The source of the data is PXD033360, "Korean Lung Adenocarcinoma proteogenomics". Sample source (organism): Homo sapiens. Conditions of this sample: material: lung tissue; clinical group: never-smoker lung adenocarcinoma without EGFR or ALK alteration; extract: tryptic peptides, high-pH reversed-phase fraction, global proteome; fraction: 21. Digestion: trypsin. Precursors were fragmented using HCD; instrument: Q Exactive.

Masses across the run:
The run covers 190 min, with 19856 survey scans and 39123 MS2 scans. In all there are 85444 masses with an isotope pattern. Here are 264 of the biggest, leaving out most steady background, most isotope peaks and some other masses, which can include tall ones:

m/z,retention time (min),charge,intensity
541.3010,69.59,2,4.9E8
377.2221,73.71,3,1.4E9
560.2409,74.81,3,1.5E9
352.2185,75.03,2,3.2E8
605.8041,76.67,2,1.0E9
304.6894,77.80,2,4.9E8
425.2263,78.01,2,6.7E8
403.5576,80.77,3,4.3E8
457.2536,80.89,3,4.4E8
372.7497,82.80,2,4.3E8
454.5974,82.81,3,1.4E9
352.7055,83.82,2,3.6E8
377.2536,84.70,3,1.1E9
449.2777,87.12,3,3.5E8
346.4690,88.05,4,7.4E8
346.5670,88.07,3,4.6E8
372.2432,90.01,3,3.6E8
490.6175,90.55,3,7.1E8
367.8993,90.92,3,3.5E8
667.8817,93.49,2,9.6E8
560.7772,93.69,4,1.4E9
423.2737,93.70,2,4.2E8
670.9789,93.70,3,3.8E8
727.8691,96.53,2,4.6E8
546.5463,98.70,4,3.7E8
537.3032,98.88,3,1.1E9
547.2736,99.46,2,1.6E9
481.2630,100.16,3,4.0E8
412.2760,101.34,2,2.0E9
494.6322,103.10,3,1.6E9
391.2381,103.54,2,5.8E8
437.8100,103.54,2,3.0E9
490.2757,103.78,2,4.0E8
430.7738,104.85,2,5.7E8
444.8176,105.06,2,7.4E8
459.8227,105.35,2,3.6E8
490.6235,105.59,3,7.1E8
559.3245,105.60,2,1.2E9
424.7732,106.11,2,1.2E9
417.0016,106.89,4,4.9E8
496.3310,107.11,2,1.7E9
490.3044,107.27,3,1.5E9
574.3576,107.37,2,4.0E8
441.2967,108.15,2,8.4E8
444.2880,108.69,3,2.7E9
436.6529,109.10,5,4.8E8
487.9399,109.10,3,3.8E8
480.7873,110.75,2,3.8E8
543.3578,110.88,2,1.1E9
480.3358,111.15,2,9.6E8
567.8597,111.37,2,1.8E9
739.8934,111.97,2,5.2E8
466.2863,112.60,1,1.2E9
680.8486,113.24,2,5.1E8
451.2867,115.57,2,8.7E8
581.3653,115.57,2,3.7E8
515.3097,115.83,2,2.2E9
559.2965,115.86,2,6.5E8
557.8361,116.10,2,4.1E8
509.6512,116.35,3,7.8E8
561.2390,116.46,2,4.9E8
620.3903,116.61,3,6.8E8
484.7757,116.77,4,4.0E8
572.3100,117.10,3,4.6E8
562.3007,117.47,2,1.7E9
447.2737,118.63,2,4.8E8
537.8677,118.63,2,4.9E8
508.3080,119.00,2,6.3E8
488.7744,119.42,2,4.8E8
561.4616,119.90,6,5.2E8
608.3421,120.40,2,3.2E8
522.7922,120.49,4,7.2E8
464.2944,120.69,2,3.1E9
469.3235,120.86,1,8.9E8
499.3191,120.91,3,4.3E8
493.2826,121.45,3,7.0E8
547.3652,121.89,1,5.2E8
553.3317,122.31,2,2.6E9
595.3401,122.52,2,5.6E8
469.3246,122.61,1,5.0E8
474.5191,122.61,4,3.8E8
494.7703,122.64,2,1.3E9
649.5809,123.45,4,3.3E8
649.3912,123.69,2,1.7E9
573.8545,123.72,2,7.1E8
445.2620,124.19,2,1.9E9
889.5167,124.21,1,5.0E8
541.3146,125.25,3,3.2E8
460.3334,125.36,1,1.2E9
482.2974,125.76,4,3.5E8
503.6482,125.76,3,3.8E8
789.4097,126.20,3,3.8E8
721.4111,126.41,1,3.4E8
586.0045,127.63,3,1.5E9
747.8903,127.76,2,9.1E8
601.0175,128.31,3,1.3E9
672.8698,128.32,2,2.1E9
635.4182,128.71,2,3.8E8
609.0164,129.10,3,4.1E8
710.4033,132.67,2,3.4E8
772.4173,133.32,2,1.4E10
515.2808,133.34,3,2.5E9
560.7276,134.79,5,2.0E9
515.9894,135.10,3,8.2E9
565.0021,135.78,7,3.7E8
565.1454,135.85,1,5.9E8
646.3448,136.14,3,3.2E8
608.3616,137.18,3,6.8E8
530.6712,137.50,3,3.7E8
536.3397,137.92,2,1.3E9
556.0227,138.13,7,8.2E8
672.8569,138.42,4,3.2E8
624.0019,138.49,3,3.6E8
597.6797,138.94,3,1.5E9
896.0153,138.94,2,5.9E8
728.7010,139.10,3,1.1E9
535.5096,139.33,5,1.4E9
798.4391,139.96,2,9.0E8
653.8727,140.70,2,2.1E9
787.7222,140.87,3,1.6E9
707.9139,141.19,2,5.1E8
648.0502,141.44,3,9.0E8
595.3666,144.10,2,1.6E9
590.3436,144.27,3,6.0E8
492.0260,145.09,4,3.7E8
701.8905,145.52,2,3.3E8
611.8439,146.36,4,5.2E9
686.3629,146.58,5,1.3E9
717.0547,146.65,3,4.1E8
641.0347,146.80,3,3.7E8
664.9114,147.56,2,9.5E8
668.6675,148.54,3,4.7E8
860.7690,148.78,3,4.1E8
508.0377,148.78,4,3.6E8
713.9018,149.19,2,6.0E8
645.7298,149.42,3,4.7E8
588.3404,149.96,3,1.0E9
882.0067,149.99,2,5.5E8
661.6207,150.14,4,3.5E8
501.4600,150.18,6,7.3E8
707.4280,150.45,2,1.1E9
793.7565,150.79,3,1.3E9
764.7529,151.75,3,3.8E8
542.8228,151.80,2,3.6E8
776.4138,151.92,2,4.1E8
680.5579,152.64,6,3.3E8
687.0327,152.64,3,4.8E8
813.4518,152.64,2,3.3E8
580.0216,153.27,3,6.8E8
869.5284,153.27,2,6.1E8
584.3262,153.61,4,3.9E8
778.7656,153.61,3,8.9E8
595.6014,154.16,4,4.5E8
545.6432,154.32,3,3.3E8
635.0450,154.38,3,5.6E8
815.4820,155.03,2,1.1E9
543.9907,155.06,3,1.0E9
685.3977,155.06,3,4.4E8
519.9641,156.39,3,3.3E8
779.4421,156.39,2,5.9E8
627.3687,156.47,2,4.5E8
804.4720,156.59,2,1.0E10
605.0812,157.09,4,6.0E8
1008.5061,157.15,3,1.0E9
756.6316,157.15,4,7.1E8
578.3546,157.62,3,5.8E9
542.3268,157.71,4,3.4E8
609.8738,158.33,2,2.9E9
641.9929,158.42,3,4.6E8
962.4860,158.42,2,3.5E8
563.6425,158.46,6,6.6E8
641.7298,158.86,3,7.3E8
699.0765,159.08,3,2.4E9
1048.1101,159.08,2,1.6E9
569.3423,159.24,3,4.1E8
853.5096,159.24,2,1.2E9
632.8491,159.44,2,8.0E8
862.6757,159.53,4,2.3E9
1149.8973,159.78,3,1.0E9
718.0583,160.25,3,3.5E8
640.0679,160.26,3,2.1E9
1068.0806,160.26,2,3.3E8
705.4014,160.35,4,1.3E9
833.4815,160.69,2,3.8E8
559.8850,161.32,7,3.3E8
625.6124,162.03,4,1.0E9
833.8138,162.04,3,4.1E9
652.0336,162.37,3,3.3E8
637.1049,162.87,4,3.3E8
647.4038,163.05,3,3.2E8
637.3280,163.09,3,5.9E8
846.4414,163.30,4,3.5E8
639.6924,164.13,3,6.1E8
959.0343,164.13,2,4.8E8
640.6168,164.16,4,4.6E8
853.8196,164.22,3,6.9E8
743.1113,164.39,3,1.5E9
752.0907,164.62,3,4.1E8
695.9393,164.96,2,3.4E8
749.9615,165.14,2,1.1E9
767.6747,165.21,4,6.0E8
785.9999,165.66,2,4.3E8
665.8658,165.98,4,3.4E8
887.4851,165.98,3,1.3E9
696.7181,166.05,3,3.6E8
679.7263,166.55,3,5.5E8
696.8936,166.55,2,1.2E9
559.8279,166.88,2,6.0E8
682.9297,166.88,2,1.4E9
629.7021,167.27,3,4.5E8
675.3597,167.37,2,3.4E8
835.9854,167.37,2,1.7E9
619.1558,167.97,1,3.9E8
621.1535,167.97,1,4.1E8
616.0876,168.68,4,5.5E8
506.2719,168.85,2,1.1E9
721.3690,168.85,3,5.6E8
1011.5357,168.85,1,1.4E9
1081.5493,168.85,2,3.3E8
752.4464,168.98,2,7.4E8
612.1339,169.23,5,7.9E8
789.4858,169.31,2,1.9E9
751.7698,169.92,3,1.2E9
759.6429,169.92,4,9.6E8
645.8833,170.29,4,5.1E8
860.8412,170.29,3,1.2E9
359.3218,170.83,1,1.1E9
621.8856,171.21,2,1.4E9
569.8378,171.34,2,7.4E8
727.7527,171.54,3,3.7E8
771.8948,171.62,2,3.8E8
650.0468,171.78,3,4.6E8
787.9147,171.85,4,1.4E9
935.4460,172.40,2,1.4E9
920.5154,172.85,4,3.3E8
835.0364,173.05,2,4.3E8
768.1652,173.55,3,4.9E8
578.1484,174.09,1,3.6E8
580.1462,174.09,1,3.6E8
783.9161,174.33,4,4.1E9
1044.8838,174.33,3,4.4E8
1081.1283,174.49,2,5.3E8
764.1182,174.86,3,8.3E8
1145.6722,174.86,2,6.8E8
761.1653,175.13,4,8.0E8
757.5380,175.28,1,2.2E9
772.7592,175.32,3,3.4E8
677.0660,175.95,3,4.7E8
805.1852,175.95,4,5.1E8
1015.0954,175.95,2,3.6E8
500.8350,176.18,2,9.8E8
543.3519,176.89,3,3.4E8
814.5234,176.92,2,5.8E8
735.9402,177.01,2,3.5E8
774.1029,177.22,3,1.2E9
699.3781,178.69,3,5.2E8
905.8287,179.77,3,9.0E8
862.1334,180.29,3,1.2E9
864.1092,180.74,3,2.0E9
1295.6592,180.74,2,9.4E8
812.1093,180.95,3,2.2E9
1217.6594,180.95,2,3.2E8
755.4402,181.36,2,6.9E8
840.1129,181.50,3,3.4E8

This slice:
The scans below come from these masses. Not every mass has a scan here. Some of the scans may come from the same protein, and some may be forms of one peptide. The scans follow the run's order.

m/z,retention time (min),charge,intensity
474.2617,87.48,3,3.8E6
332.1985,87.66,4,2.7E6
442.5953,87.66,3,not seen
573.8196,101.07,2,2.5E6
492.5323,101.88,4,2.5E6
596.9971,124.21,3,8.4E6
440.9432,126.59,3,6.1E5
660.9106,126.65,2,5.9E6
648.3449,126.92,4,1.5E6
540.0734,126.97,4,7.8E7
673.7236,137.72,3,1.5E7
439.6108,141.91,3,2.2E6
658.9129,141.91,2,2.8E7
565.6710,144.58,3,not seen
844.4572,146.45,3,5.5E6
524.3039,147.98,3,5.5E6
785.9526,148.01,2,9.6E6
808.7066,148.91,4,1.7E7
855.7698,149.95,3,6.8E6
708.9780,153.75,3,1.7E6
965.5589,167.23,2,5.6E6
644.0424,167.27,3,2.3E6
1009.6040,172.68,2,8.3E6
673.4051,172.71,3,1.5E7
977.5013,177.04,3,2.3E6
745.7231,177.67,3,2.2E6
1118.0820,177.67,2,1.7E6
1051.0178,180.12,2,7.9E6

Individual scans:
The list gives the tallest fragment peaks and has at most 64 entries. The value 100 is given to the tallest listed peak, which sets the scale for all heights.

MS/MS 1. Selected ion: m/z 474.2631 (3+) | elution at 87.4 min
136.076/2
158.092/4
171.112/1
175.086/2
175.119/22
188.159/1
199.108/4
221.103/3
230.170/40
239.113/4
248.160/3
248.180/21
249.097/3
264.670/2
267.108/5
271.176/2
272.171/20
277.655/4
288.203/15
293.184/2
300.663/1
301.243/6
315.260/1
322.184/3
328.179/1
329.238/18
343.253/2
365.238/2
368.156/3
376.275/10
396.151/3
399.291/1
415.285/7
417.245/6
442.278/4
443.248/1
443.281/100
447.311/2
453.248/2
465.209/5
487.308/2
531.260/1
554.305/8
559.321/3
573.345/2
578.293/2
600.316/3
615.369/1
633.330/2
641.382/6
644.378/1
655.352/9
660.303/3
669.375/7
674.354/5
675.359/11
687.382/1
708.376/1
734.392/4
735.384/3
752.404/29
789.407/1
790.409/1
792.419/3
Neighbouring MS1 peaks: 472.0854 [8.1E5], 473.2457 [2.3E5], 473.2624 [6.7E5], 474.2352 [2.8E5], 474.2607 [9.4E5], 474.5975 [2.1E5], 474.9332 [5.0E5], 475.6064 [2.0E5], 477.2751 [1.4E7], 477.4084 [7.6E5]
Peak identities: 158.09 = y1-NH3, 171.11 = internal-PT-CO, 175.12 = y1, 199.11 = internal-PT, 221.10 = internal-TH-H2O, 230.17 = whole tag, 239.11 = internal-TH, 249.10 = internal-HE-H2O, 267.11 = internal-HE, 271.18 = y2-NH3, 277.66 = y4(2+), 288.20 = y2, 301.24 = a1, 328.18 = y5(2+), 329.24 = b1, 368.16 = internal-THE, 415.29 = a2, 417.25 = y3, 443.28 = b2, 465.21 = internal-EPTH, 554.31 = y4, 578.29 = internal-PTHEI, 641.38 = a4, 655.35 = y5, 669.38 = b4, 734.39 = y6-H2O, 735.38 = y6-NH3, 752.40 = y6
Candidate: [TMT6plex]-VNPEPTHEIR
How sure: 99%
Protein: Refilin-A (RFLNA, Q6ZTI6)

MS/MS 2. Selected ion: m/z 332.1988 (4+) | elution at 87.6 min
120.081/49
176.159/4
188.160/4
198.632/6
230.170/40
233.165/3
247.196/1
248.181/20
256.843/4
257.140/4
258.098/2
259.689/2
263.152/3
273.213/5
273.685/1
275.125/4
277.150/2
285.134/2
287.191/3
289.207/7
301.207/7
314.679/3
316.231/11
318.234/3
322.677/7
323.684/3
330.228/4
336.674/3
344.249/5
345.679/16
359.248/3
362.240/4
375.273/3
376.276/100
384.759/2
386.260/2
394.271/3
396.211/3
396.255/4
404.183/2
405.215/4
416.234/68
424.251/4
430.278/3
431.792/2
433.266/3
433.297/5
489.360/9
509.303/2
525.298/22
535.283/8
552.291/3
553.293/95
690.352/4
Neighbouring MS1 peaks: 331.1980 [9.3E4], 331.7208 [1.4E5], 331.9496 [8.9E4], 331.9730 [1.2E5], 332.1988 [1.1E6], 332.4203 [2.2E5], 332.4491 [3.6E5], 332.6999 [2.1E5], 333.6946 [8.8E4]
Peak identities: 120.08 = imm(F), 230.17 = whole tag, 257.14 = internal-HF-CO, 273.21 = a1, 275.13 = internal-HH, 277.15 = b3(2+), 285.13 = internal-HF, 301.21 = b1, 336.67 = b4-H2O(2+), 345.68 = b4(2+), 359.25 = y1-NH3, 376.28 = y1, 416.23 = b2, 489.36 = y2, 525.30 = a3, 535.28 = b3-H2O, 553.29 = b3, 690.35 = b4
Candidate: [TMT6plex]-ADHHFIK[TMT6plex]
How sure: 99%
Protein: Transmembrane and coiled-coil domain-containing protein 3 (TMCO3, Q6UWJ1)

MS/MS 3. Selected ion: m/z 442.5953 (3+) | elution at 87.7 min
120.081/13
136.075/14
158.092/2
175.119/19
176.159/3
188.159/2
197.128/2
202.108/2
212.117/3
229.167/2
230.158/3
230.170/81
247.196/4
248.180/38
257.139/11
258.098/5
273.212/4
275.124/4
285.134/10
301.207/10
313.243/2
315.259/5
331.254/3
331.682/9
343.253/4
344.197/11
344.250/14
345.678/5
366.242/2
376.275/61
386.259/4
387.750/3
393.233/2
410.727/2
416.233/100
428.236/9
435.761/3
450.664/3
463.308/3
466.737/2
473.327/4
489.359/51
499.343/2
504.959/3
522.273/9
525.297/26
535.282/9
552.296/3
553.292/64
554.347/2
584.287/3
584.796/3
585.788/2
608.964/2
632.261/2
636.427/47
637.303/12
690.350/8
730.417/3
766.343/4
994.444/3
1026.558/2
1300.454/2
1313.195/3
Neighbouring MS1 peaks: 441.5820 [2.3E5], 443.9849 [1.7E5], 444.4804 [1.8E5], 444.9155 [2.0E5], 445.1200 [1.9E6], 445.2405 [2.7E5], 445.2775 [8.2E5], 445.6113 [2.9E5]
Same neutral mass as scan 2, at another charge and at about the same time. The peaks in common include scan 2's b1, b2, b3, b4, b4(2+), y1 and y2.
Peak identities: 120.08 = imm(F), 230.17 = whole tag, 257.14 = internal-HF-CO, 273.21 = a1, 275.12 = internal-HH, 285.13 = internal-HF, 301.21 = b1, 345.68 = b4(2+), 376.28 = y1, 416.23 = b2, 489.36 = y2, 525.30 = a3, 535.28 = b3-H2O, 553.29 = b3, 636.43 = y3, 690.35 = b4
Candidate: [TMT6plex]-ADHHFIK[TMT6plex]
How sure: 99%
Protein: Transmembrane and coiled-coil domain-containing protein 3 (TMCO3, Q6UWJ1)

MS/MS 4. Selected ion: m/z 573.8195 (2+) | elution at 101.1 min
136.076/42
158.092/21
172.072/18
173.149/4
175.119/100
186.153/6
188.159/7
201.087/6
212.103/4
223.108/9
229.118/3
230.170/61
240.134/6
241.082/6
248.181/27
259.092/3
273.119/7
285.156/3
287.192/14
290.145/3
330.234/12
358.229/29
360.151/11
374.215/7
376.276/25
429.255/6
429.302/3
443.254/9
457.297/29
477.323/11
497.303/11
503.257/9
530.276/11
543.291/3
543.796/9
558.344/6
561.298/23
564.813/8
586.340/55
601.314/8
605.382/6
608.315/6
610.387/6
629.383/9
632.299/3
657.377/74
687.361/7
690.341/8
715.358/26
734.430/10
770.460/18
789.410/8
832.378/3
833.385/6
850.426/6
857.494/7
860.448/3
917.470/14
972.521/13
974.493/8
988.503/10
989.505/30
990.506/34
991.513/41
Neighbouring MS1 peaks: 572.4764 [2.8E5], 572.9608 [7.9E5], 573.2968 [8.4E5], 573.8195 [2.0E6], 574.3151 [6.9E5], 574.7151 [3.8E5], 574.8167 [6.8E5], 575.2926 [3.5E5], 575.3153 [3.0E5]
Peak identities: 158.09 = y1-NH3, 175.12 = y1, 201.09 = internal-EA, 229.12 = internal-VE, 230.17 = whole tag, 273.12 = y2-NH3, 287.19 = b1, 290.15 = y2, 330.23 = a2, 358.23 = b2, 360.15 = y3-NH3, 429.30 = a3, 457.30 = b3, 543.29 = y5-H2O, 558.34 = a4, 561.30 = y5, 564.81 = precursor-H2O(2+), 586.34 = b4, 629.38 = a5, 657.38 = b5, 690.34 = y6, 770.46 = b6, 789.41 = y7, 857.49 = b7, 860.45 = y8, 972.52 = b8
Candidate: [TMT6plex]-GAVEAISDR
How sure: 99%
Protein: Cathepsin B (CTSB, P07858)

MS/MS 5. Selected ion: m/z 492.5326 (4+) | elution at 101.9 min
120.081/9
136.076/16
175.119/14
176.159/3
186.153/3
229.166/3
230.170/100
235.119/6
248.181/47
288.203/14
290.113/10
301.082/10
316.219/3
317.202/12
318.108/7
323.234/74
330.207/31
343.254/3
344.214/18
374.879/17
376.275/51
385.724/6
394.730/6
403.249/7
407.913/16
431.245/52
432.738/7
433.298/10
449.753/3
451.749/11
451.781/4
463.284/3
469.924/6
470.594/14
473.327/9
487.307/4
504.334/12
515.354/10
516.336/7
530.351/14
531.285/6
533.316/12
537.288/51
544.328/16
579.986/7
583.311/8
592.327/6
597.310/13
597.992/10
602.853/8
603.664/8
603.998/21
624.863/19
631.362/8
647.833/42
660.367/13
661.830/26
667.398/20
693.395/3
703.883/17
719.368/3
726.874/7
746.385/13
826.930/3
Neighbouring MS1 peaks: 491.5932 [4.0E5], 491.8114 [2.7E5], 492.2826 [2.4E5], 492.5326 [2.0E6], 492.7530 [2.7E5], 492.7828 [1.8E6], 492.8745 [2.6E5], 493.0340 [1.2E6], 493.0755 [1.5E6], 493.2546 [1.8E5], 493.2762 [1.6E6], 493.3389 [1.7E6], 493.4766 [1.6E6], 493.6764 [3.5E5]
Peak identities: 136.08 = imm(Y), 230.17 = whole tag, 317.20 = b1, 323.23 = y3(2+), 376.28 = y1, 403.25 = a2, 407.91 = y7(3+), 431.25 = b2, 451.75 = b6(2+), 451.78 = y5(2+), 515.35 = y2-NH3, 516.34 = a3, 531.29 = b11(3+), 533.32 = y6(2+), 544.33 = b3, 597.31 = b8(2+), 602.85 = y7-NH3(2+), 631.36 = b4, 660.37 = y8-NH3(2+), 661.83 = b9(2+), 703.88 = y9-NH3(2+), 746.39 = b5
Candidate: [TMT6plex]-SNLSDRYQELRK[TMT6plex]
How sure: 99%
Protein: Vacuolar protein sorting-associated protein 37C (VPS37C, A5D8V6)

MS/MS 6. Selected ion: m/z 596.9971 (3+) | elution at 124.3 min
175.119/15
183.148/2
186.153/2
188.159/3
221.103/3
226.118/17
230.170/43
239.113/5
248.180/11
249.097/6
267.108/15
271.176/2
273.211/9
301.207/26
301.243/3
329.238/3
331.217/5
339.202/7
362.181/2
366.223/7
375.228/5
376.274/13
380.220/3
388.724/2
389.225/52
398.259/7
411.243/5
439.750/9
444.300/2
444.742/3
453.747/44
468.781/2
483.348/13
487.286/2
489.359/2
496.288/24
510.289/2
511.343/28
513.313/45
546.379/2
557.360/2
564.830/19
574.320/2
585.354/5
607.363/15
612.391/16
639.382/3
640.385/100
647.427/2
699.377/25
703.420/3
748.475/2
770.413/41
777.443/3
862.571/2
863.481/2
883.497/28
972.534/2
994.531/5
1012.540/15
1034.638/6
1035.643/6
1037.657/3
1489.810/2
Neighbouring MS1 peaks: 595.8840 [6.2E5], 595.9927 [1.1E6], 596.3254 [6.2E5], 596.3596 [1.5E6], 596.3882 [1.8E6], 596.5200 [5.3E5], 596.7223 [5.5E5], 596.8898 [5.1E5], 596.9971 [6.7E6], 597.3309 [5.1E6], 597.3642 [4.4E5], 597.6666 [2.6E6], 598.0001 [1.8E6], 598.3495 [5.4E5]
Peak identities: 175.12 = y1, 226.12 = internal-PQ, 230.17 = whole tag, 239.11 = internal-EH-CO, 249.10 = internal-EH-H2O, 267.11 = internal-EH, 271.18 = y2-NH3, 273.21 = a1, 301.21 = b1, 339.20 = internal-PQL, 380.22 = b5-H2O(2+), 389.23 = b5(2+), 398.26 = b2, 444.74 = b6-H2O(2+), 453.75 = b6(2+), 483.35 = a3, 496.29 = y4-NH3, 510.29 = b7(2+), 511.34 = b3, 513.31 = y4, 574.32 = b9(2+), 612.39 = a4, 640.39 = b4, 699.38 = y6, 770.41 = y7, 777.44 = b5, 883.50 = y8, 994.53 = y9-H2O, 1012.54 = y9
Candidate: [TMT6plex]-APLEHELAGEPQLR
How sure: 99%
Protein: Chloride intracellular channel protein 3 (CLIC3, O95833)

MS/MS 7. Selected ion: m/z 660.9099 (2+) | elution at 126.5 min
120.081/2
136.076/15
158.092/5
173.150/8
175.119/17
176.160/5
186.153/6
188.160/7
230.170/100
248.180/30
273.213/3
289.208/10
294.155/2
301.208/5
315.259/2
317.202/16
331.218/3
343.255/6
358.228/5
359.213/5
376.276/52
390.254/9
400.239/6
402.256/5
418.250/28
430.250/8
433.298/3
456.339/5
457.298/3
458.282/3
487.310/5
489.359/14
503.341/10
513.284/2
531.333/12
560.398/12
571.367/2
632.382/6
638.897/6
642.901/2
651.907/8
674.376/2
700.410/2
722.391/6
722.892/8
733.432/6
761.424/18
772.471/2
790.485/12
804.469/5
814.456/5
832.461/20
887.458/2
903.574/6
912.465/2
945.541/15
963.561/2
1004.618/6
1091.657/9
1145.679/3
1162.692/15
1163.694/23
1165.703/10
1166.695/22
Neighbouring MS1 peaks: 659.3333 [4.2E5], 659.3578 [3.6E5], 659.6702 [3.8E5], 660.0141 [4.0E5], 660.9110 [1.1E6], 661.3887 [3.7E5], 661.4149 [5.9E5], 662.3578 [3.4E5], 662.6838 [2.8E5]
Peak identities: 230.17 = whole tag, 289.21 = a1, 317.20 = b1, 376.28 = y1, 390.25 = a2, 400.24 = b2-H2O, 418.25 = b2, 489.36 = y2, 503.34 = a3, 531.33 = b3, 560.40 = y3, 651.91 = precursor-H2O(2+), 733.43 = a5, 761.42 = b5, 772.47 = y5-H2O, 790.49 = y5, 804.47 = a6, 814.46 = b6-H2O, 832.46 = b6, 903.57 = y6, 945.54 = b7, 1004.62 = y7
Candidate: [TMT6plex]-STIETALK[TMT6plex]
How sure: 99%
Protein: Translational activator of cytochrome c oxidase 1 (TACO1, Q9BSH4)

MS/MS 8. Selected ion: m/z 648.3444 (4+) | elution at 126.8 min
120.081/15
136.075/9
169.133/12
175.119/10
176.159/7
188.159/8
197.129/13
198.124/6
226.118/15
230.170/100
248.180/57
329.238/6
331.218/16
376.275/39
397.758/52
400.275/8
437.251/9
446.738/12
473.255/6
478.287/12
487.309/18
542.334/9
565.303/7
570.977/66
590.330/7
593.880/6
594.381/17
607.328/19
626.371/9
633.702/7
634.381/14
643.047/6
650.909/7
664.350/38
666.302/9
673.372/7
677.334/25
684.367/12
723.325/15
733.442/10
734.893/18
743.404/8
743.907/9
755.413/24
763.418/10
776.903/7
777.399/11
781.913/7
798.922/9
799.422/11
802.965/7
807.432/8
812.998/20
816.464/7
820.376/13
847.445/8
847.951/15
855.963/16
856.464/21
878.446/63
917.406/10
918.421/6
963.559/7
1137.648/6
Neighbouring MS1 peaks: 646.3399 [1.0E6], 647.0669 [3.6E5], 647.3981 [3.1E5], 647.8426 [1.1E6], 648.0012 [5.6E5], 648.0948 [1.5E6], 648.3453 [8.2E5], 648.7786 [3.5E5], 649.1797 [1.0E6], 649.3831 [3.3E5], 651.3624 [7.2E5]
Peak identities: 120.08 = imm(F), 136.08 = imm(Y), 198.12 = internal-PQ-CO, 226.12 = internal-PQ, 230.17 = whole tag, 331.22 = b1, 376.28 = y1, 397.76 = y4(2+), 478.29 = b2, 570.98 = y12(3+), 590.33 = y7-NH3(2+), 607.33 = b3, 664.35 = b4, 684.37 = y9-NH3(2+), 734.89 = y10-NH3(2+), 743.40 = y10(2+), 743.91 = y10(2+) iso1, 763.42 = b5, 798.92 = y11-NH3(2+), 799.42 = y11-NH3(2+) iso1, 807.43 = y11(2+), 847.45 = y12-NH3(2+), 847.95 = y12-NH3(2+) iso1, 855.96 = y12(2+), 856.46 = y12(2+) iso1, 878.45 = b6
Candidate: [TMT6plex]-TFEGVDPQTTSMRDVYRK[TMT6plex] picked at isotope +2
How sure: 99%
Protein: Rab GDP dissociation inhibitor alpha (GDI1, P31150)

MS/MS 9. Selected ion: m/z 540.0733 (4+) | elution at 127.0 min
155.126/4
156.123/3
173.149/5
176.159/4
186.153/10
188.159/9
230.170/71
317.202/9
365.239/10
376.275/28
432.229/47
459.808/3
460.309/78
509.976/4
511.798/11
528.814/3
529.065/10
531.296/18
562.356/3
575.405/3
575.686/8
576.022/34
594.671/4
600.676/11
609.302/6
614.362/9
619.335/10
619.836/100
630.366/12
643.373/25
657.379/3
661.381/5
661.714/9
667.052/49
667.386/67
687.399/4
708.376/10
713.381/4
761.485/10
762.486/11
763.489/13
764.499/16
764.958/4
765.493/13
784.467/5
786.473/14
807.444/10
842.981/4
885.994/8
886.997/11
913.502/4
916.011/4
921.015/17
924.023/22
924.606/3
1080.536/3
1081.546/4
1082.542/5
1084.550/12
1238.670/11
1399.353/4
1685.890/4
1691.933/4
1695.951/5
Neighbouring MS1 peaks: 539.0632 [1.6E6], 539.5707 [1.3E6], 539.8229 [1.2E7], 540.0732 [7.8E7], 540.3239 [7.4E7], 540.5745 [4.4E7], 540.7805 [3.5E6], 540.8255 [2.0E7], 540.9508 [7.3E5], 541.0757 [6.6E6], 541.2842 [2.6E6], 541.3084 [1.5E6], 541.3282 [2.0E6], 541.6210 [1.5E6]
Peak identities: -
Candidate: none found

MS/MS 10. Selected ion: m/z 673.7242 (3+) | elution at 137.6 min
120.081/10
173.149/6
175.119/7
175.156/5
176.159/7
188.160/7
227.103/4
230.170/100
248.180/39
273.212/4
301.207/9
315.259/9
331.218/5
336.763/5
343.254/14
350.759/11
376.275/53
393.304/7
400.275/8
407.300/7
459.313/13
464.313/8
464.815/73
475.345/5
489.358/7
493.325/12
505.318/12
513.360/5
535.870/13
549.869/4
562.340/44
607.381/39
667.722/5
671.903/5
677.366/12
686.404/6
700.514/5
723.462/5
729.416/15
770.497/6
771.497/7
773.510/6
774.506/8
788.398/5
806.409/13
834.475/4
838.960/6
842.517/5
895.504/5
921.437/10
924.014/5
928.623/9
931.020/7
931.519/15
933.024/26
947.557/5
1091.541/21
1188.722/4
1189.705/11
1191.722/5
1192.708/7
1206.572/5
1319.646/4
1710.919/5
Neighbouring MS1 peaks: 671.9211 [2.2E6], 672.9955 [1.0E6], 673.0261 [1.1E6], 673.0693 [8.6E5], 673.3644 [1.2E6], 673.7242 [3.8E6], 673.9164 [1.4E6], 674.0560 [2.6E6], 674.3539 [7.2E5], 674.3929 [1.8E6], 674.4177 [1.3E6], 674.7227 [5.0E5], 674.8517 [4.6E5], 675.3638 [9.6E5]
Peak identities: 230.17 = whole tag, 315.26 = a1, 343.25 = b1, 350.76 = b2(2+), 376.28 = y1, 407.30 = b3(2+), 464.82 = b4(2+), 493.33 = b5(2+), 505.32 = y2, 549.87 = b6(2+), 562.34 = y3, 607.38 = b7(2+), 667.72 = precursor-H2O(3+), 671.90 = b8(2+), 677.37 = y4, 700.51 = b2, 729.42 = b9(2+), 788.40 = y5-H2O, 806.41 = y5, 838.96 = y11(2+), 921.44 = y6, 928.62 = b4, 1091.54 = y8, 1206.57 = y9, 1319.65 = y10
Candidate: [TMT6plex]-LK[TMT6plex]LDGLDEDGEK[TMT6plex]
How sure: 99%
Protein: Alpha-2-macroglobulin receptor-associated protein (LRPAP1, P30533)

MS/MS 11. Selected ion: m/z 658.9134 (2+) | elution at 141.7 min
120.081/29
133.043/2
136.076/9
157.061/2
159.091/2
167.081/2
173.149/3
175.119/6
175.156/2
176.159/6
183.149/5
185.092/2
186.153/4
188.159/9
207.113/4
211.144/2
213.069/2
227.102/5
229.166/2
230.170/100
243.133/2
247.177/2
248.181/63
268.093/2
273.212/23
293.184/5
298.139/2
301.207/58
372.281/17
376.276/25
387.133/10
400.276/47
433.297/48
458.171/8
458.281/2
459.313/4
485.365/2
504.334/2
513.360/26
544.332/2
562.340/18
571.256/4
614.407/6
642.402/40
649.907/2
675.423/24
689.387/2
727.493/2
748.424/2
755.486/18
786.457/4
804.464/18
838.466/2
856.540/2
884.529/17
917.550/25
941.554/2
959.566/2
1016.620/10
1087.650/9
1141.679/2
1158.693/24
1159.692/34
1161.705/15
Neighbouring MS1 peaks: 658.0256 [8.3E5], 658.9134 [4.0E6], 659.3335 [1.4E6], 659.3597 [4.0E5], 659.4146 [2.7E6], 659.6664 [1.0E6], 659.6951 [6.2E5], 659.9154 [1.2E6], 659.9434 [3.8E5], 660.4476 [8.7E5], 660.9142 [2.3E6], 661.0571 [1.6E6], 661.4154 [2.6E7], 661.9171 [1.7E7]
Peak identities: 230.17 = whole tag, 243.13 = internal-LE, 273.21 = a1, 301.21 = b1, 372.28 = a2, 376.28 = y1, 400.28 = b2, 433.30 = y2, 485.37 = a3, 513.36 = b3, 544.33 = y3-H2O, 562.34 = y3, 614.41 = a4, 642.40 = b4, 649.91 = precursor-H2O(2+), 675.42 = y4, 727.49 = a5, 755.49 = b5, 786.46 = y5-H2O, 804.46 = y5, 884.53 = b6, 917.55 = y6, 941.55 = b7, 1016.62 = y7
Candidate: [TMT6plex]-AVLELEGK[TMT6plex]
How sure: 99%
Protein: Adenylyl cyclase-associated protein 1 (CAP1, Q01518)

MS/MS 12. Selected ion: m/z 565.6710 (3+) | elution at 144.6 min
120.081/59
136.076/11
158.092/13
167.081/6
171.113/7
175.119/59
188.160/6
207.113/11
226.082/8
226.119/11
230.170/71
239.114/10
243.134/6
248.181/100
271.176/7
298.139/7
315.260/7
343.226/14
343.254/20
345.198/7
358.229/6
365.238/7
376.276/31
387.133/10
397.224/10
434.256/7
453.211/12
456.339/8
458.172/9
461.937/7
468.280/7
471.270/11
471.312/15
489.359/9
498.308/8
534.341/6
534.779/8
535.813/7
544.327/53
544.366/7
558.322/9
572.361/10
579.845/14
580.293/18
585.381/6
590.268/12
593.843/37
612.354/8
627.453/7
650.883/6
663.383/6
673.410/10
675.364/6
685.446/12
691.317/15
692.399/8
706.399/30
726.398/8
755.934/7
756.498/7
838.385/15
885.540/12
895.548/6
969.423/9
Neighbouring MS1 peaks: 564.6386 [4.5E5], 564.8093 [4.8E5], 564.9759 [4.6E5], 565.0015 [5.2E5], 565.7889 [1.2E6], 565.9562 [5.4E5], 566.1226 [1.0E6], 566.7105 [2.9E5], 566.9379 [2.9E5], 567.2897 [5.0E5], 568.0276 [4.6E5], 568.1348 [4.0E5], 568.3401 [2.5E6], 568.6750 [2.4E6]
Peak identities: 158.09 = y1-NH3, 175.12 = y1, 230.17 = whole tag, 271.18 = y2-NH3, 315.26 = a1, 343.25 = b1, 397.22 = b5-NH3(2+), 471.31 = b2, 534.78 = b7(2+), 544.37 = a3, 572.36 = b3, 627.45 = y5, 673.41 = b4, 756.50 = y6, 885.54 = y7
Candidate: [TMT6plex]-LQTTHEELLLLR
How sure: 99%
Protein: BICD family-like cargo adapter 2 (BICDL2, A1A5D9)

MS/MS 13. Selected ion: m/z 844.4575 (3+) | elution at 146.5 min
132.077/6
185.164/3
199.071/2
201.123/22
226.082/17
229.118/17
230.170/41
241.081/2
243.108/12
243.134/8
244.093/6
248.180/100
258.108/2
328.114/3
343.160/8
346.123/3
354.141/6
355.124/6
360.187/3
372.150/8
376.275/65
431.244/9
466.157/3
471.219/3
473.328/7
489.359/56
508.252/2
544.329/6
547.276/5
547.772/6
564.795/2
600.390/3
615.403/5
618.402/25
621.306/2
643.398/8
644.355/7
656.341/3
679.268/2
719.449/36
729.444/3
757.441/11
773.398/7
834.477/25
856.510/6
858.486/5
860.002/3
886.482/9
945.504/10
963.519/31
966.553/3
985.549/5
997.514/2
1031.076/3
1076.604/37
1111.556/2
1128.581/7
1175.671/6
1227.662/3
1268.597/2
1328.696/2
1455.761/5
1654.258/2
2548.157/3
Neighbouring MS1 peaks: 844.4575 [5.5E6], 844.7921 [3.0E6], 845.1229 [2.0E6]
Peak identities: 226.08 = internal-EN-H2O, 230.17 = whole tag, 243.11 = internal-NQ, 243.13 = internal-IE, 244.09 = internal-EN, 258.11 = internal-QE, 328.11 = internal-EDT-H2O, 343.16 = internal-ENV, 346.12 = internal-EDT, 354.14 = internal-ENQ-H2O, 372.15 = internal-ENQ, 376.28 = y1, 471.22 = internal-QENV, 489.36 = y2, 544.33 = a3, 600.39 = y3-H2O, 618.40 = y3, 719.45 = y4, 834.48 = y5, 945.50 = y6-H2O, 963.52 = y6, 1076.60 = y7, 1111.56 = b8-H2O, 1175.67 = y8, 1455.76 = b11
Candidate: [TMT6plex]-VENQENVSNLVIEDTELK[TMT6plex]
How sure: 90%
Protein: Adenylyl cyclase-associated protein 1 (CAP1, Q01518)

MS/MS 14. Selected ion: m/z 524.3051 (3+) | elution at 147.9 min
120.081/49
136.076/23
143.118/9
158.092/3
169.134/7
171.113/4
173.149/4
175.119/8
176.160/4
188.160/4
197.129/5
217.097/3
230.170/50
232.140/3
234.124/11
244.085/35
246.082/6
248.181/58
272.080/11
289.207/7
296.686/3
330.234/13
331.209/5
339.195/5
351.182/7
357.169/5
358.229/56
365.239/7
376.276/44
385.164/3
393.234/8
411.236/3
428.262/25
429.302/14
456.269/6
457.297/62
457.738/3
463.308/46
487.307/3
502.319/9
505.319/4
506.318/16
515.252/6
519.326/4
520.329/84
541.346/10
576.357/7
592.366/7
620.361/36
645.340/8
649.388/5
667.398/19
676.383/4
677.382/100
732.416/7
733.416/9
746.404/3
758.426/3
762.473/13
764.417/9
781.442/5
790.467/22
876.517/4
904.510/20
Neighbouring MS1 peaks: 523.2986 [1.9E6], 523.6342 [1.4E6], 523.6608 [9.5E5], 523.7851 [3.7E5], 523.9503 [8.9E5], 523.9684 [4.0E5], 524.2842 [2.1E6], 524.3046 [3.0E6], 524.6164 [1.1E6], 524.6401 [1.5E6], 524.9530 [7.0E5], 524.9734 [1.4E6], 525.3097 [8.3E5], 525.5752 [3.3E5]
Peak identities: 120.08 = imm(F), 136.08 = imm(Y), 143.12 = internal-GL-CO, 171.11 = internal-GL, 230.17 = whole tag, 330.23 = a1, 358.23 = b1, 376.28 = y1, 429.30 = a2, 457.30 = b2, 463.31 = y2, 502.32 = y3-H2O, 520.33 = y3, 592.37 = a3, 620.36 = b3, 649.39 = y4-H2O, 667.40 = y4, 677.38 = b4, 762.47 = a5, 764.42 = y5-NH3, 781.44 = y5, 790.47 = b5, 876.52 = y6-H2O, 904.51 = b6
Candidate: [TMT6plex]-QVYGLNFGSK[TMT6plex]
How sure: 99%
Protein: Protein enabled homolog (ENAH, Q8N8S7)

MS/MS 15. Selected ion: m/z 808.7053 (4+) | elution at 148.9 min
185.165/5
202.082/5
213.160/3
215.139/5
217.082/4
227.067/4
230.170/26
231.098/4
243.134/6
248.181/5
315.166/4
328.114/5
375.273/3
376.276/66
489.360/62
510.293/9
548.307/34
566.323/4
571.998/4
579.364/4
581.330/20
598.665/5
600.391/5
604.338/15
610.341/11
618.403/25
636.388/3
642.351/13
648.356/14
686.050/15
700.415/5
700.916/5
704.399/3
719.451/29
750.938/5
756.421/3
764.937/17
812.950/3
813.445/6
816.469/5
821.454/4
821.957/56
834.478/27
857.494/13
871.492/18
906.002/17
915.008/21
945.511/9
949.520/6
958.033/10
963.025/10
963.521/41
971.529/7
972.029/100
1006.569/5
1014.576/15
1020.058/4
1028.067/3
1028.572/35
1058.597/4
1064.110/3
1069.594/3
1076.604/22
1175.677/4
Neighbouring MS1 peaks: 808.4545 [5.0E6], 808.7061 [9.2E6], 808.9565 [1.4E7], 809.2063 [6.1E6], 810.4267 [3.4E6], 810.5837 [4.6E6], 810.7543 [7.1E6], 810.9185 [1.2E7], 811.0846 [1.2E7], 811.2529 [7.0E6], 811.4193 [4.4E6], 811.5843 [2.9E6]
Peak identities: 185.17 = internal-LV-CO, 202.08 = internal-SN, 213.16 = internal-LV, 215.14 = internal-IE-CO, 217.08 = internal-DT, 230.17 = whole tag, 231.10 = internal-TE, 243.13 = internal-IE, 315.17 = internal-SNL, 376.28 = y1, 489.36 = y2, 510.29 = b8(3+), 548.31 = b9(3+), 579.36 = b5(2+), 581.33 = b10(3+), 600.39 = y3-H2O, 610.34 = b11(3+), 618.40 = y3, 636.39 = b6(2+), 648.36 = b12(3+), 686.05 = b13(3+), 700.42 = b7(2+), 700.92 = b7(2+) iso1, 719.45 = y4, 756.42 = b8-NH3(2+), 764.94 = b8(2+), 812.95 = b9-H2O(2+), 813.45 = b9-NH3(2+), 816.47 = y5-H2O, 821.96 = b9(2+), 834.48 = y5, 871.49 = b10(2+), 906.00 = b11-H2O(2+), 915.01 = b11(2+), 945.51 = y6-H2O, 963.03 = b12-H2O(2+), 963.52 = y6, 971.53 = y15-H2O(2+), 972.03 = b12(2+), 1020.06 = b13-NH3(2+), 1028.57 = b13(2+), 1058.60 = y7-H2O, 1069.59 = b14-NH3(2+), 1076.60 = y7, 1175.68 = y8
Candidate: [TMT6plex]-K[TMT6plex]WRVENQENVSNLVIEDTELK[TMT6plex] picked at isotope +1
How sure: 99%
Protein: Adenylyl cyclase-associated protein 1 (CAP1, Q01518)

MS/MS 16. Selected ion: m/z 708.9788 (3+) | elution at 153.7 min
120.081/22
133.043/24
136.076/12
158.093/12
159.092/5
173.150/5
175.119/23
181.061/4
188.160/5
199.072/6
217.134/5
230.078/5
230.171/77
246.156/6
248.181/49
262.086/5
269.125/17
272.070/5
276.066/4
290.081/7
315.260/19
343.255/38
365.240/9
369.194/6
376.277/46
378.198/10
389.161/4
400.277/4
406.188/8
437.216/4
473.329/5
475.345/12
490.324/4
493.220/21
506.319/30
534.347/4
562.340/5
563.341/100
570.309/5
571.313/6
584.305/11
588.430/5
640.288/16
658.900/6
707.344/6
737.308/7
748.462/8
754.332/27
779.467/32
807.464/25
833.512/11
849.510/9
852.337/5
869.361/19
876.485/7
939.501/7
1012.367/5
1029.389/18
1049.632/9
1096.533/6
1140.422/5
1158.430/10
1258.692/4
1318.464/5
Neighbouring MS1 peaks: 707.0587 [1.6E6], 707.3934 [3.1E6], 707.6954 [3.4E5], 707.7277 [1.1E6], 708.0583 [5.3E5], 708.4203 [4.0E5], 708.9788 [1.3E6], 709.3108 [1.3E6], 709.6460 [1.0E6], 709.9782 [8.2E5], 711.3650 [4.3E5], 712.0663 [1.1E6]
Peak identities: 120.08 = imm(F), 133.04 = imm(C(cam)), 136.08 = imm(Y), 158.09 = y1-NH3, 175.12 = y1, 230.08 = internal-DN, 230.17 = whole tag, 246.16 = y2, 262.09 = internal-C[Carbamidomethyl]E-CO, 272.07 = internal-C[Carbamidomethyl]E-H2O, 276.07 = internal-C[Carbamidomethyl]D, 290.08 = internal-C[Carbamidomethyl]E, 315.26 = a1, 343.26 = b1, 389.16 = y3-NH3, 406.19 = y3, 493.22 = y4, 506.32 = b2, 563.34 = b3, 640.29 = y5, 737.31 = y6-NH3, 754.33 = y6, 779.47 = a5, 807.46 = b5, 852.34 = y7-NH3, 869.36 = y7, 1012.37 = y8-NH3, 1029.39 = y8, 1096.53 = b7, 1140.42 = y9-H2O, 1158.43 = y9, 1318.46 = y10
Candidate: [TMT6plex]-IYGPFC[Carbamidomethyl]EC[Carbamidomethyl]DNFSC[Carbamidomethyl]AR
How sure: 99%
Protein: Integrin beta-5 (ITGB5, P18084)

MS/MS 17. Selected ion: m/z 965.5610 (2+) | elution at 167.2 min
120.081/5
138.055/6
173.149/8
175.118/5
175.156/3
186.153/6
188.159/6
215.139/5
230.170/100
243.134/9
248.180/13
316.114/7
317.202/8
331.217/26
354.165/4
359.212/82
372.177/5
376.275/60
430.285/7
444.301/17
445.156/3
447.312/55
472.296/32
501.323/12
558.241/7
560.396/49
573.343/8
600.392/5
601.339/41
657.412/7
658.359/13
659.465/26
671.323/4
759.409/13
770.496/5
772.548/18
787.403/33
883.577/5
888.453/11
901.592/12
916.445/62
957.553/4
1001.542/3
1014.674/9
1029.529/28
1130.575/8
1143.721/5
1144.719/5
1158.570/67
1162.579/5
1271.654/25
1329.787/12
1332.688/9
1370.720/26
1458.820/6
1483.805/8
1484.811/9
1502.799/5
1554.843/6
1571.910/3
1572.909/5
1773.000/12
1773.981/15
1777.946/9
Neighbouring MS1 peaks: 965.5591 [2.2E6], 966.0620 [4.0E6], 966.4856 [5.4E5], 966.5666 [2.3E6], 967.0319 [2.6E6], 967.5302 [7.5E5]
Peak identities: 215.14 = internal-IE-CO, 230.17 = whole tag, 243.13 = internal-IE, 316.11 = internal-EGE, 331.22 = a1, 354.17 = internal-EEI-H2O, 359.21 = b1, 372.18 = internal-EEI, 376.28 = y1, 430.29 = y2-NH3, 444.30 = a2, 445.16 = internal-EGEE, 447.31 = y2, 472.30 = b2, 560.40 = y3, 573.34 = a3, 601.34 = b3, 658.36 = b4, 659.47 = y4, 759.41 = a5, 772.55 = y5, 787.40 = b5, 883.58 = y6-H2O, 888.45 = a6, 901.59 = y6, 916.45 = b6, 1014.67 = y7, 1029.53 = b7, 1130.58 = a8, 1143.72 = y8, 1144.72 = y8 iso1, 1158.57 = b8, 1271.65 = b9, 1329.79 = y10, 1370.72 = b10, 1458.82 = y11, 1483.81 = b11, 1484.81 = b11 iso1, 1554.84 = b12, 1571.91 = y12, 1572.91 = y12 iso1
Candidate: [TMT6plex]-EIEGEEIEIVLAK[TMT6plex]
How sure: 99%
Protein: Heterogeneous nuclear ribonucleoprotein R (HNRNPR, O43390)

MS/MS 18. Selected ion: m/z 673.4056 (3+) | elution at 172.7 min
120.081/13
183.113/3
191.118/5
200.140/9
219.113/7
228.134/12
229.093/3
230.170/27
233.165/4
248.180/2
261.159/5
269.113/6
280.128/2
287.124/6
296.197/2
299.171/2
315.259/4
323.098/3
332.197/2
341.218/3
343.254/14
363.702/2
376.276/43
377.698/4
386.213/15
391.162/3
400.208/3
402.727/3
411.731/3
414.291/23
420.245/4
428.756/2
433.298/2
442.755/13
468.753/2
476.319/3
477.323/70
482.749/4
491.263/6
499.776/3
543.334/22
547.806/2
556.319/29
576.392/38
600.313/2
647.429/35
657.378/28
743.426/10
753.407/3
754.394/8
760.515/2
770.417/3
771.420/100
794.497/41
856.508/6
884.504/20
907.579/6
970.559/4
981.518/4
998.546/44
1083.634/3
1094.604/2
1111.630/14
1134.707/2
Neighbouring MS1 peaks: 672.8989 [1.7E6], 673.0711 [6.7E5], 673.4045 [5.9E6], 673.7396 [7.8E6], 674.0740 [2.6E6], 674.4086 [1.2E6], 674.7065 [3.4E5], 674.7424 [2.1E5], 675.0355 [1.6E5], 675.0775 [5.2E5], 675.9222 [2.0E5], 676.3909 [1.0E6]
Peak identities: 120.08 = imm(F), 191.12 = internal-FA-CO, 200.14 = internal-NI-CO, 219.11 = internal-FA, 228.13 = internal-NI, 229.09 = internal-NN, 230.17 = whole tag, 233.17 = internal-IF-CO, 261.16 = internal-IF, 315.26 = a1, 332.20 = internal-IFA, 341.22 = internal-INL, 343.25 = b1, 376.28 = y1, 414.29 = b2, 477.32 = y2, 543.33 = b3, 576.39 = y3, 647.43 = y4, 657.38 = b4, 743.43 = a5, 753.41 = b5-H2O, 754.39 = b5-NH3, 771.42 = b5, 794.50 = y5, 856.51 = a6, 884.50 = b6, 907.58 = y6, 981.52 = b7-NH3, 998.55 = b7, 1083.63 = a8, 1094.60 = b8-NH3, 1111.63 = b8, 1134.71 = y8
Candidate: [TMT6plex]-LAENNINLIFAVTK[TMT6plex]
How sure: 99%
Protein: Integrin beta-5 (ITGB5, P18084)

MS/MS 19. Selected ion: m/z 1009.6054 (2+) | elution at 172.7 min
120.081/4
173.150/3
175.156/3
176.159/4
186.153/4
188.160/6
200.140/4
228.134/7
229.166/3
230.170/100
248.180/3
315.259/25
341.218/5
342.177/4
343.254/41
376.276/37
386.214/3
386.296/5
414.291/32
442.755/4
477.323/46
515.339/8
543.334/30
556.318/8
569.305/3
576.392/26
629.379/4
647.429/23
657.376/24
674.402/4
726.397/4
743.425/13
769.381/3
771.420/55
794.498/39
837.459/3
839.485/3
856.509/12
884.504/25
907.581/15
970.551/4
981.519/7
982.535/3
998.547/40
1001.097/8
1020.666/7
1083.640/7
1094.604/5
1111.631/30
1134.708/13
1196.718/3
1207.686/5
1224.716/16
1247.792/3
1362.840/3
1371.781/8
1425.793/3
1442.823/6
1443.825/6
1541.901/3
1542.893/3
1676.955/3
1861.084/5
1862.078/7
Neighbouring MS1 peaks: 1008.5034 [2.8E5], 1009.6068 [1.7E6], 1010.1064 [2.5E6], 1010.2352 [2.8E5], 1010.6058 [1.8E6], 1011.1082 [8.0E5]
The same neutral mass as scan 18, at another charge and at about the same time. Recurring here: scan 18's b8, y1, y2, y3, y4, y5, y6 and y8.
Peak identities: 120.08 = imm(F), 200.14 = internal-NI-CO, 228.13 = internal-NI, 230.17 = whole tag, 315.26 = a1, 341.22 = internal-INL, 342.18 = internal-NNI, 343.25 = b1, 376.28 = y1, 386.30 = a2, 414.29 = b2, 477.32 = y2, 515.34 = a3, 543.33 = b3, 576.39 = y3, 629.38 = a4, 647.43 = y4, 657.38 = b4, 743.43 = a5, 771.42 = b5, 794.50 = y5, 856.51 = a6, 884.50 = b6, 907.58 = y6, 970.55 = a7, 981.52 = b7-NH3, 998.55 = b7, 1001.10 = precursor-NH3(2+), 1020.67 = y7, 1083.64 = a8, 1094.60 = b8-NH3, 1111.63 = b8, 1134.71 = y8, 1196.72 = a9, 1207.69 = b9-NH3, 1224.72 = b9, 1247.79 = y9, 1371.78 = b10, 1425.79 = b11-NH3, 1442.82 = b11, 1443.83 = b11 iso1, 1541.90 = b12, 1542.89 = b12 iso1
Candidate: [TMT6plex]-LAENNINLIFAVTK[TMT6plex]
How sure: 99%
Protein: Integrin beta-5 (ITGB5, P18084)

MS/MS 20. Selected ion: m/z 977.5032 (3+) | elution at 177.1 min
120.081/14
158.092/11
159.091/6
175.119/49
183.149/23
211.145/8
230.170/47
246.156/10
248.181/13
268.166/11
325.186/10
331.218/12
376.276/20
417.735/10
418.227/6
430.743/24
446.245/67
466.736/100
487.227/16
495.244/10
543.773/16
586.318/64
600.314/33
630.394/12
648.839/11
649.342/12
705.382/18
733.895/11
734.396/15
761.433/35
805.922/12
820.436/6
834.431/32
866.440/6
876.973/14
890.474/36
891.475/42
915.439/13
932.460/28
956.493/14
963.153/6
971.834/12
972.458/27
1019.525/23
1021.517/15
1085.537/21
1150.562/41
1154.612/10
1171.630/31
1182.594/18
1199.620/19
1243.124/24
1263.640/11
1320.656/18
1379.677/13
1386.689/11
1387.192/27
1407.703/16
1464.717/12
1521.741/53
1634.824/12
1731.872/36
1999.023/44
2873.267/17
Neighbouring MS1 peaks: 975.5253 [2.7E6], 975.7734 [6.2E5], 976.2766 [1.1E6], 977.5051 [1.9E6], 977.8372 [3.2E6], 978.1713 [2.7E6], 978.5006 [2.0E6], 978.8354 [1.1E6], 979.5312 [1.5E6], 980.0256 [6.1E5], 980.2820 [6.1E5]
Peak identities: 158.09 = y1-NH3, 175.12 = y1, 183.15 = internal-PL-CO, 211.15 = internal-PL, 230.17 = whole tag, 246.16 = y2, 268.17 = internal-GPL, 325.19 = internal-PLGG, 331.22 = b1, 446.25 = b2, 466.74 = b7(2+), 495.24 = b8(2+), 543.77 = b9(2+), 600.31 = b10(2+), 630.39 = y6, 648.84 = b11(2+), 649.34 = b11(2+) iso1, 705.38 = b12(2+), 733.90 = b13(2+), 734.40 = b13(2+) iso1, 761.43 = y7, 805.92 = b15(2+), 834.43 = b16(2+), 866.44 = y17(2+), 890.47 = y8, 915.44 = b7-NH3, 932.46 = b7, 956.49 = b18(2+), 971.83 = precursor-NH3(3+), 972.46 = b8-NH3, 1019.53 = y9, 1085.54 = b20(2+), 1150.56 = y10, 1171.63 = a10, 1182.59 = b10-NH3, 1199.62 = b10, 1243.12 = y25(2+), 1263.64 = y11, 1320.66 = y12, 1407.70 = y13, 1464.72 = y14, 1521.74 = y15, 1634.82 = y16, 1731.87 = y17, 1999.02 = y20
Candidate: [TMT6plex]-TDTGRGN[Deamidated]GPLPLGGSGLMEEMSALLAR
How sure: 90%
Protein: Protein enabled homolog (ENAH, Q8N8S7)

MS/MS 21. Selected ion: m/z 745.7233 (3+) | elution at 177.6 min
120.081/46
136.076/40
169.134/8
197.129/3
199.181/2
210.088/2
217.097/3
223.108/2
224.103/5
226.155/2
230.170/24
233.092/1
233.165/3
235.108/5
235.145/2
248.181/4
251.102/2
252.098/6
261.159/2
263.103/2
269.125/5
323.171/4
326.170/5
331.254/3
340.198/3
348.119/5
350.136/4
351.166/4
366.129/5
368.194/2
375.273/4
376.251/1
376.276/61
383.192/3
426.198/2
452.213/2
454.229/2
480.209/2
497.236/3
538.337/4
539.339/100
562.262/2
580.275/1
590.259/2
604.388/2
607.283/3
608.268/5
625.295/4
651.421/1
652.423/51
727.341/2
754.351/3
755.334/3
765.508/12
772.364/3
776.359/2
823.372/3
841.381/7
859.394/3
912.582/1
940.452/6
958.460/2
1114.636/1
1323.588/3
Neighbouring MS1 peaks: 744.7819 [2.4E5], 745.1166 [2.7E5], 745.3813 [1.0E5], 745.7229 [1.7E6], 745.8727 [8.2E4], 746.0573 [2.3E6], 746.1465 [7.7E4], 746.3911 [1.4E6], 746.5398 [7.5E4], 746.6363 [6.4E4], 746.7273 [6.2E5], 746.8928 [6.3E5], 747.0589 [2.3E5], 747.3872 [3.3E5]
Peak identities: 120.08 = imm(F), 136.08 = imm(Y), 169.13 = internal-PV-CO, 197.13 = internal-PV, 217.10 = internal-FS-H2O, 223.11 = internal-YS-CO, 230.17 = whole tag, 233.09 = internal-YS-H2O, 233.17 = internal-FL-CO, 235.11 = internal-FS, 251.10 = internal-YS, 252.10 = b3-NH3, 261.16 = internal-FL, 263.10 = internal-DF, 269.13 = b3, 326.17 = internal-PVE, 340.20 = a4, 348.12 = internal-YSD-H2O, 350.14 = internal-SDF, 351.17 = b4-NH3, 366.13 = internal-YSD, 368.19 = b4, 376.28 = y1, 383.19 = internal-GPVE, 454.23 = internal-PVEGA, 480.21 = b5-NH3, 497.24 = b5, 539.34 = y2, 607.28 = b7-H2O, 608.27 = b7-NH3, 625.30 = b7, 652.42 = y3, 754.35 = b8-H2O, 755.33 = b8-NH3, 765.51 = y4, 772.36 = b8, 841.38 = b9-H2O, 859.39 = b9, 912.58 = y5, 940.45 = b10-H2O, 958.46 = b10, 1114.64 = y7, 1323.59 = b13
Candidate: NGPVEGAFSVYSDFLLYK[TMT6plex]
How sure: 99%
Protein: Cathepsin B (CTSB, P07858)

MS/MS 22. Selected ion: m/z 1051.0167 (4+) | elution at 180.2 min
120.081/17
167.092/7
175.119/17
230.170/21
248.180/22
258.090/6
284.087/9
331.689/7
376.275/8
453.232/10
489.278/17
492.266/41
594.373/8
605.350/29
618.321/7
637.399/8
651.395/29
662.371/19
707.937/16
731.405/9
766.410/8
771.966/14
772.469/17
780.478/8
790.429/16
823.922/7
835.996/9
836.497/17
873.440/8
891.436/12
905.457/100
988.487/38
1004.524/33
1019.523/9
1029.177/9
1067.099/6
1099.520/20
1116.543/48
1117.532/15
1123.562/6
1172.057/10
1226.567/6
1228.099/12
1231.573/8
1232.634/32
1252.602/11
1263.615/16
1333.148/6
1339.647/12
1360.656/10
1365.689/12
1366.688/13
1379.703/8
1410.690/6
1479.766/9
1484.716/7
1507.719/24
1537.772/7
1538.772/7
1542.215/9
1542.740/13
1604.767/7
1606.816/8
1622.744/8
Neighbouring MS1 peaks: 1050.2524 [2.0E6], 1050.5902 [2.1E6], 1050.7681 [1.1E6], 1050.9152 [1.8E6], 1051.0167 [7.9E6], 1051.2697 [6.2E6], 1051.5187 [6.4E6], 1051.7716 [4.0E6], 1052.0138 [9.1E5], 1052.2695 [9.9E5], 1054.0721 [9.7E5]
Peak identities: 120.08 = imm(F), 175.12 = y1, 230.17 = whole tag, 258.09 = internal-PC[Carbamidomethyl], 489.28 = y4, 492.27 = b2, 605.35 = b3, 618.32 = y5, 662.37 = b4, 731.41 = y6, 790.43 = b5, 873.44 = b14(2+), 891.44 = y7, 905.46 = b6, 988.49 = y8, 1004.52 = b7, 1099.52 = y9-NH3, 1116.54 = y9, 1228.10 = y20(2+), 1231.57 = y10, 1232.63 = b9, 1263.62 = y21(2+), 1360.66 = y23(2+), 1379.70 = b10, 1484.72 = y25(2+), 1507.72 = y12, 1537.77 = b12, 1538.77 = b12 iso1, 1542.22 = y26(2+), 1622.74 = y13
Candidate: [TMT6plex]-FDLGQDVIDFTGHALALYRTDDYLDQPC[Carbamidomethyl]LETVNR picked at isotope +1
How sure: 99%
Protein: Rab GDP dissociation inhibitor alpha (GDI1, P31150)

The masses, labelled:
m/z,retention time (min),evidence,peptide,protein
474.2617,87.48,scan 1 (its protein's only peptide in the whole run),[TMT6plex]-VNPEPTHEIR,RFLNA (rests on one peptide)
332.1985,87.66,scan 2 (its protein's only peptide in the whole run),[TMT6plex]-ADHHFIK[TMT6plex],TMCO3 (rests on one peptide)
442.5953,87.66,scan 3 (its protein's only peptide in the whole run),[TMT6plex]-ADHHFIK[TMT6plex],TMCO3 (rests on one peptide)
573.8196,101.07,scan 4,[TMT6plex]-GAVEAISDR,CTSB
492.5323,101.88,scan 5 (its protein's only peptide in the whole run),[TMT6plex]-SNLSDRYQELRK[TMT6plex],VPS37C (rests on one peptide)
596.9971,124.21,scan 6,[TMT6plex]-APLEHELAGEPQLR,CLIC3
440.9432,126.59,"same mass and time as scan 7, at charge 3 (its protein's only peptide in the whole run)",[TMT6plex]-STIETALK[TMT6plex],TACO1 (rests on one peptide)
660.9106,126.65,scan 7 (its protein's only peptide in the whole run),[TMT6plex]-STIETALK[TMT6plex],TACO1 (rests on one peptide)
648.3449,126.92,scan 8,[TMT6plex]-TFEGVDPQTTSMRDVYRK[TMT6plex] picked at isotope +2,GDI1
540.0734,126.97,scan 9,unassigned,-
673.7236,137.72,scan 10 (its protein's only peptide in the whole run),[TMT6plex]-LK[TMT6plex]LDGLDEDGEK[TMT6plex],LRPAP1 (rests on one peptide)
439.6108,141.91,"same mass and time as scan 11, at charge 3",[TMT6plex]-AVLELEGK[TMT6plex],CAP1
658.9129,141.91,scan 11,[TMT6plex]-AVLELEGK[TMT6plex],CAP1
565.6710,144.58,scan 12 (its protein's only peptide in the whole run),[TMT6plex]-LQTTHEELLLLR,BICDL2 (rests on one peptide)
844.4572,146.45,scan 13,[TMT6plex]-VENQENVSNLVIEDTELK[TMT6plex],CAP1
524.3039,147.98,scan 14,[TMT6plex]-QVYGLNFGSK[TMT6plex],ENAH
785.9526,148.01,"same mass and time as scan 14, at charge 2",[TMT6plex]-QVYGLNFGSK[TMT6plex],ENAH
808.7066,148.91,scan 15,[TMT6plex]-K[TMT6plex]WRVENQENVSNLVIEDTELK[TMT6plex] picked at isotope +1,CAP1
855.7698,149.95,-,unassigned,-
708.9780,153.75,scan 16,[TMT6plex]-IYGPFC[Carbamidomethyl]EC[Carbamidomethyl]DNFSC[Carbamidomethyl]AR,ITGB5
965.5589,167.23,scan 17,[TMT6plex]-EIEGEEIEIVLAK[TMT6plex],HNRNPR
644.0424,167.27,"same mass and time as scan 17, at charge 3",[TMT6plex]-EIEGEEIEIVLAK[TMT6plex],HNRNPR
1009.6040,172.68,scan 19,[TMT6plex]-LAENNINLIFAVTK[TMT6plex],ITGB5
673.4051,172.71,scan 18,[TMT6plex]-LAENNINLIFAVTK[TMT6plex],ITGB5
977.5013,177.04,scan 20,[TMT6plex]-TDTGRGN[Deamidated]GPLPLGGSGLMEEMSALLAR,ENAH
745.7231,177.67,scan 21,NGPVEGAFSVYSDFLLYK[TMT6plex],CTSB
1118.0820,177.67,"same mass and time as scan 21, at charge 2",NGPVEGAFSVYSDFLLYK[TMT6plex],CTSB
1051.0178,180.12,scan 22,[TMT6plex]-FDLGQDVIDFTGHALALYRTDDYLDQPC[Carbamidomethyl]LETVNR picked at isotope +1,GDI1

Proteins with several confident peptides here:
- Scans 4 and 21: 2 peptides of Cathepsin B (CTSB, P07858). These scans cover residues 112-120 and 246-263 of its 339 residues.
- Scans 8 and 22: 2 peptides of Rab GDP dissociation inhibitor alpha (GDI1, P31150). These scans cover residues 157-208 of its 447 residues.
- Scans 11, 13 and 15: 3 peptides of Adenylyl cyclase-associated protein 1 (CAP1, Q01518). These scans cover residues 320-348 of its 475 residues.
- Scans 14 and 20: 2 peptides of Protein enabled homolog (ENAH, Q8N8S7). These scans cover residues 85-94 and 428-454 of its 591 residues.
- Scans 16, 18 and 19: 2 peptides of Integrin beta-5 (ITGB5, P18084). These scans cover residues 326-339 and 543-557 of its 799 residues.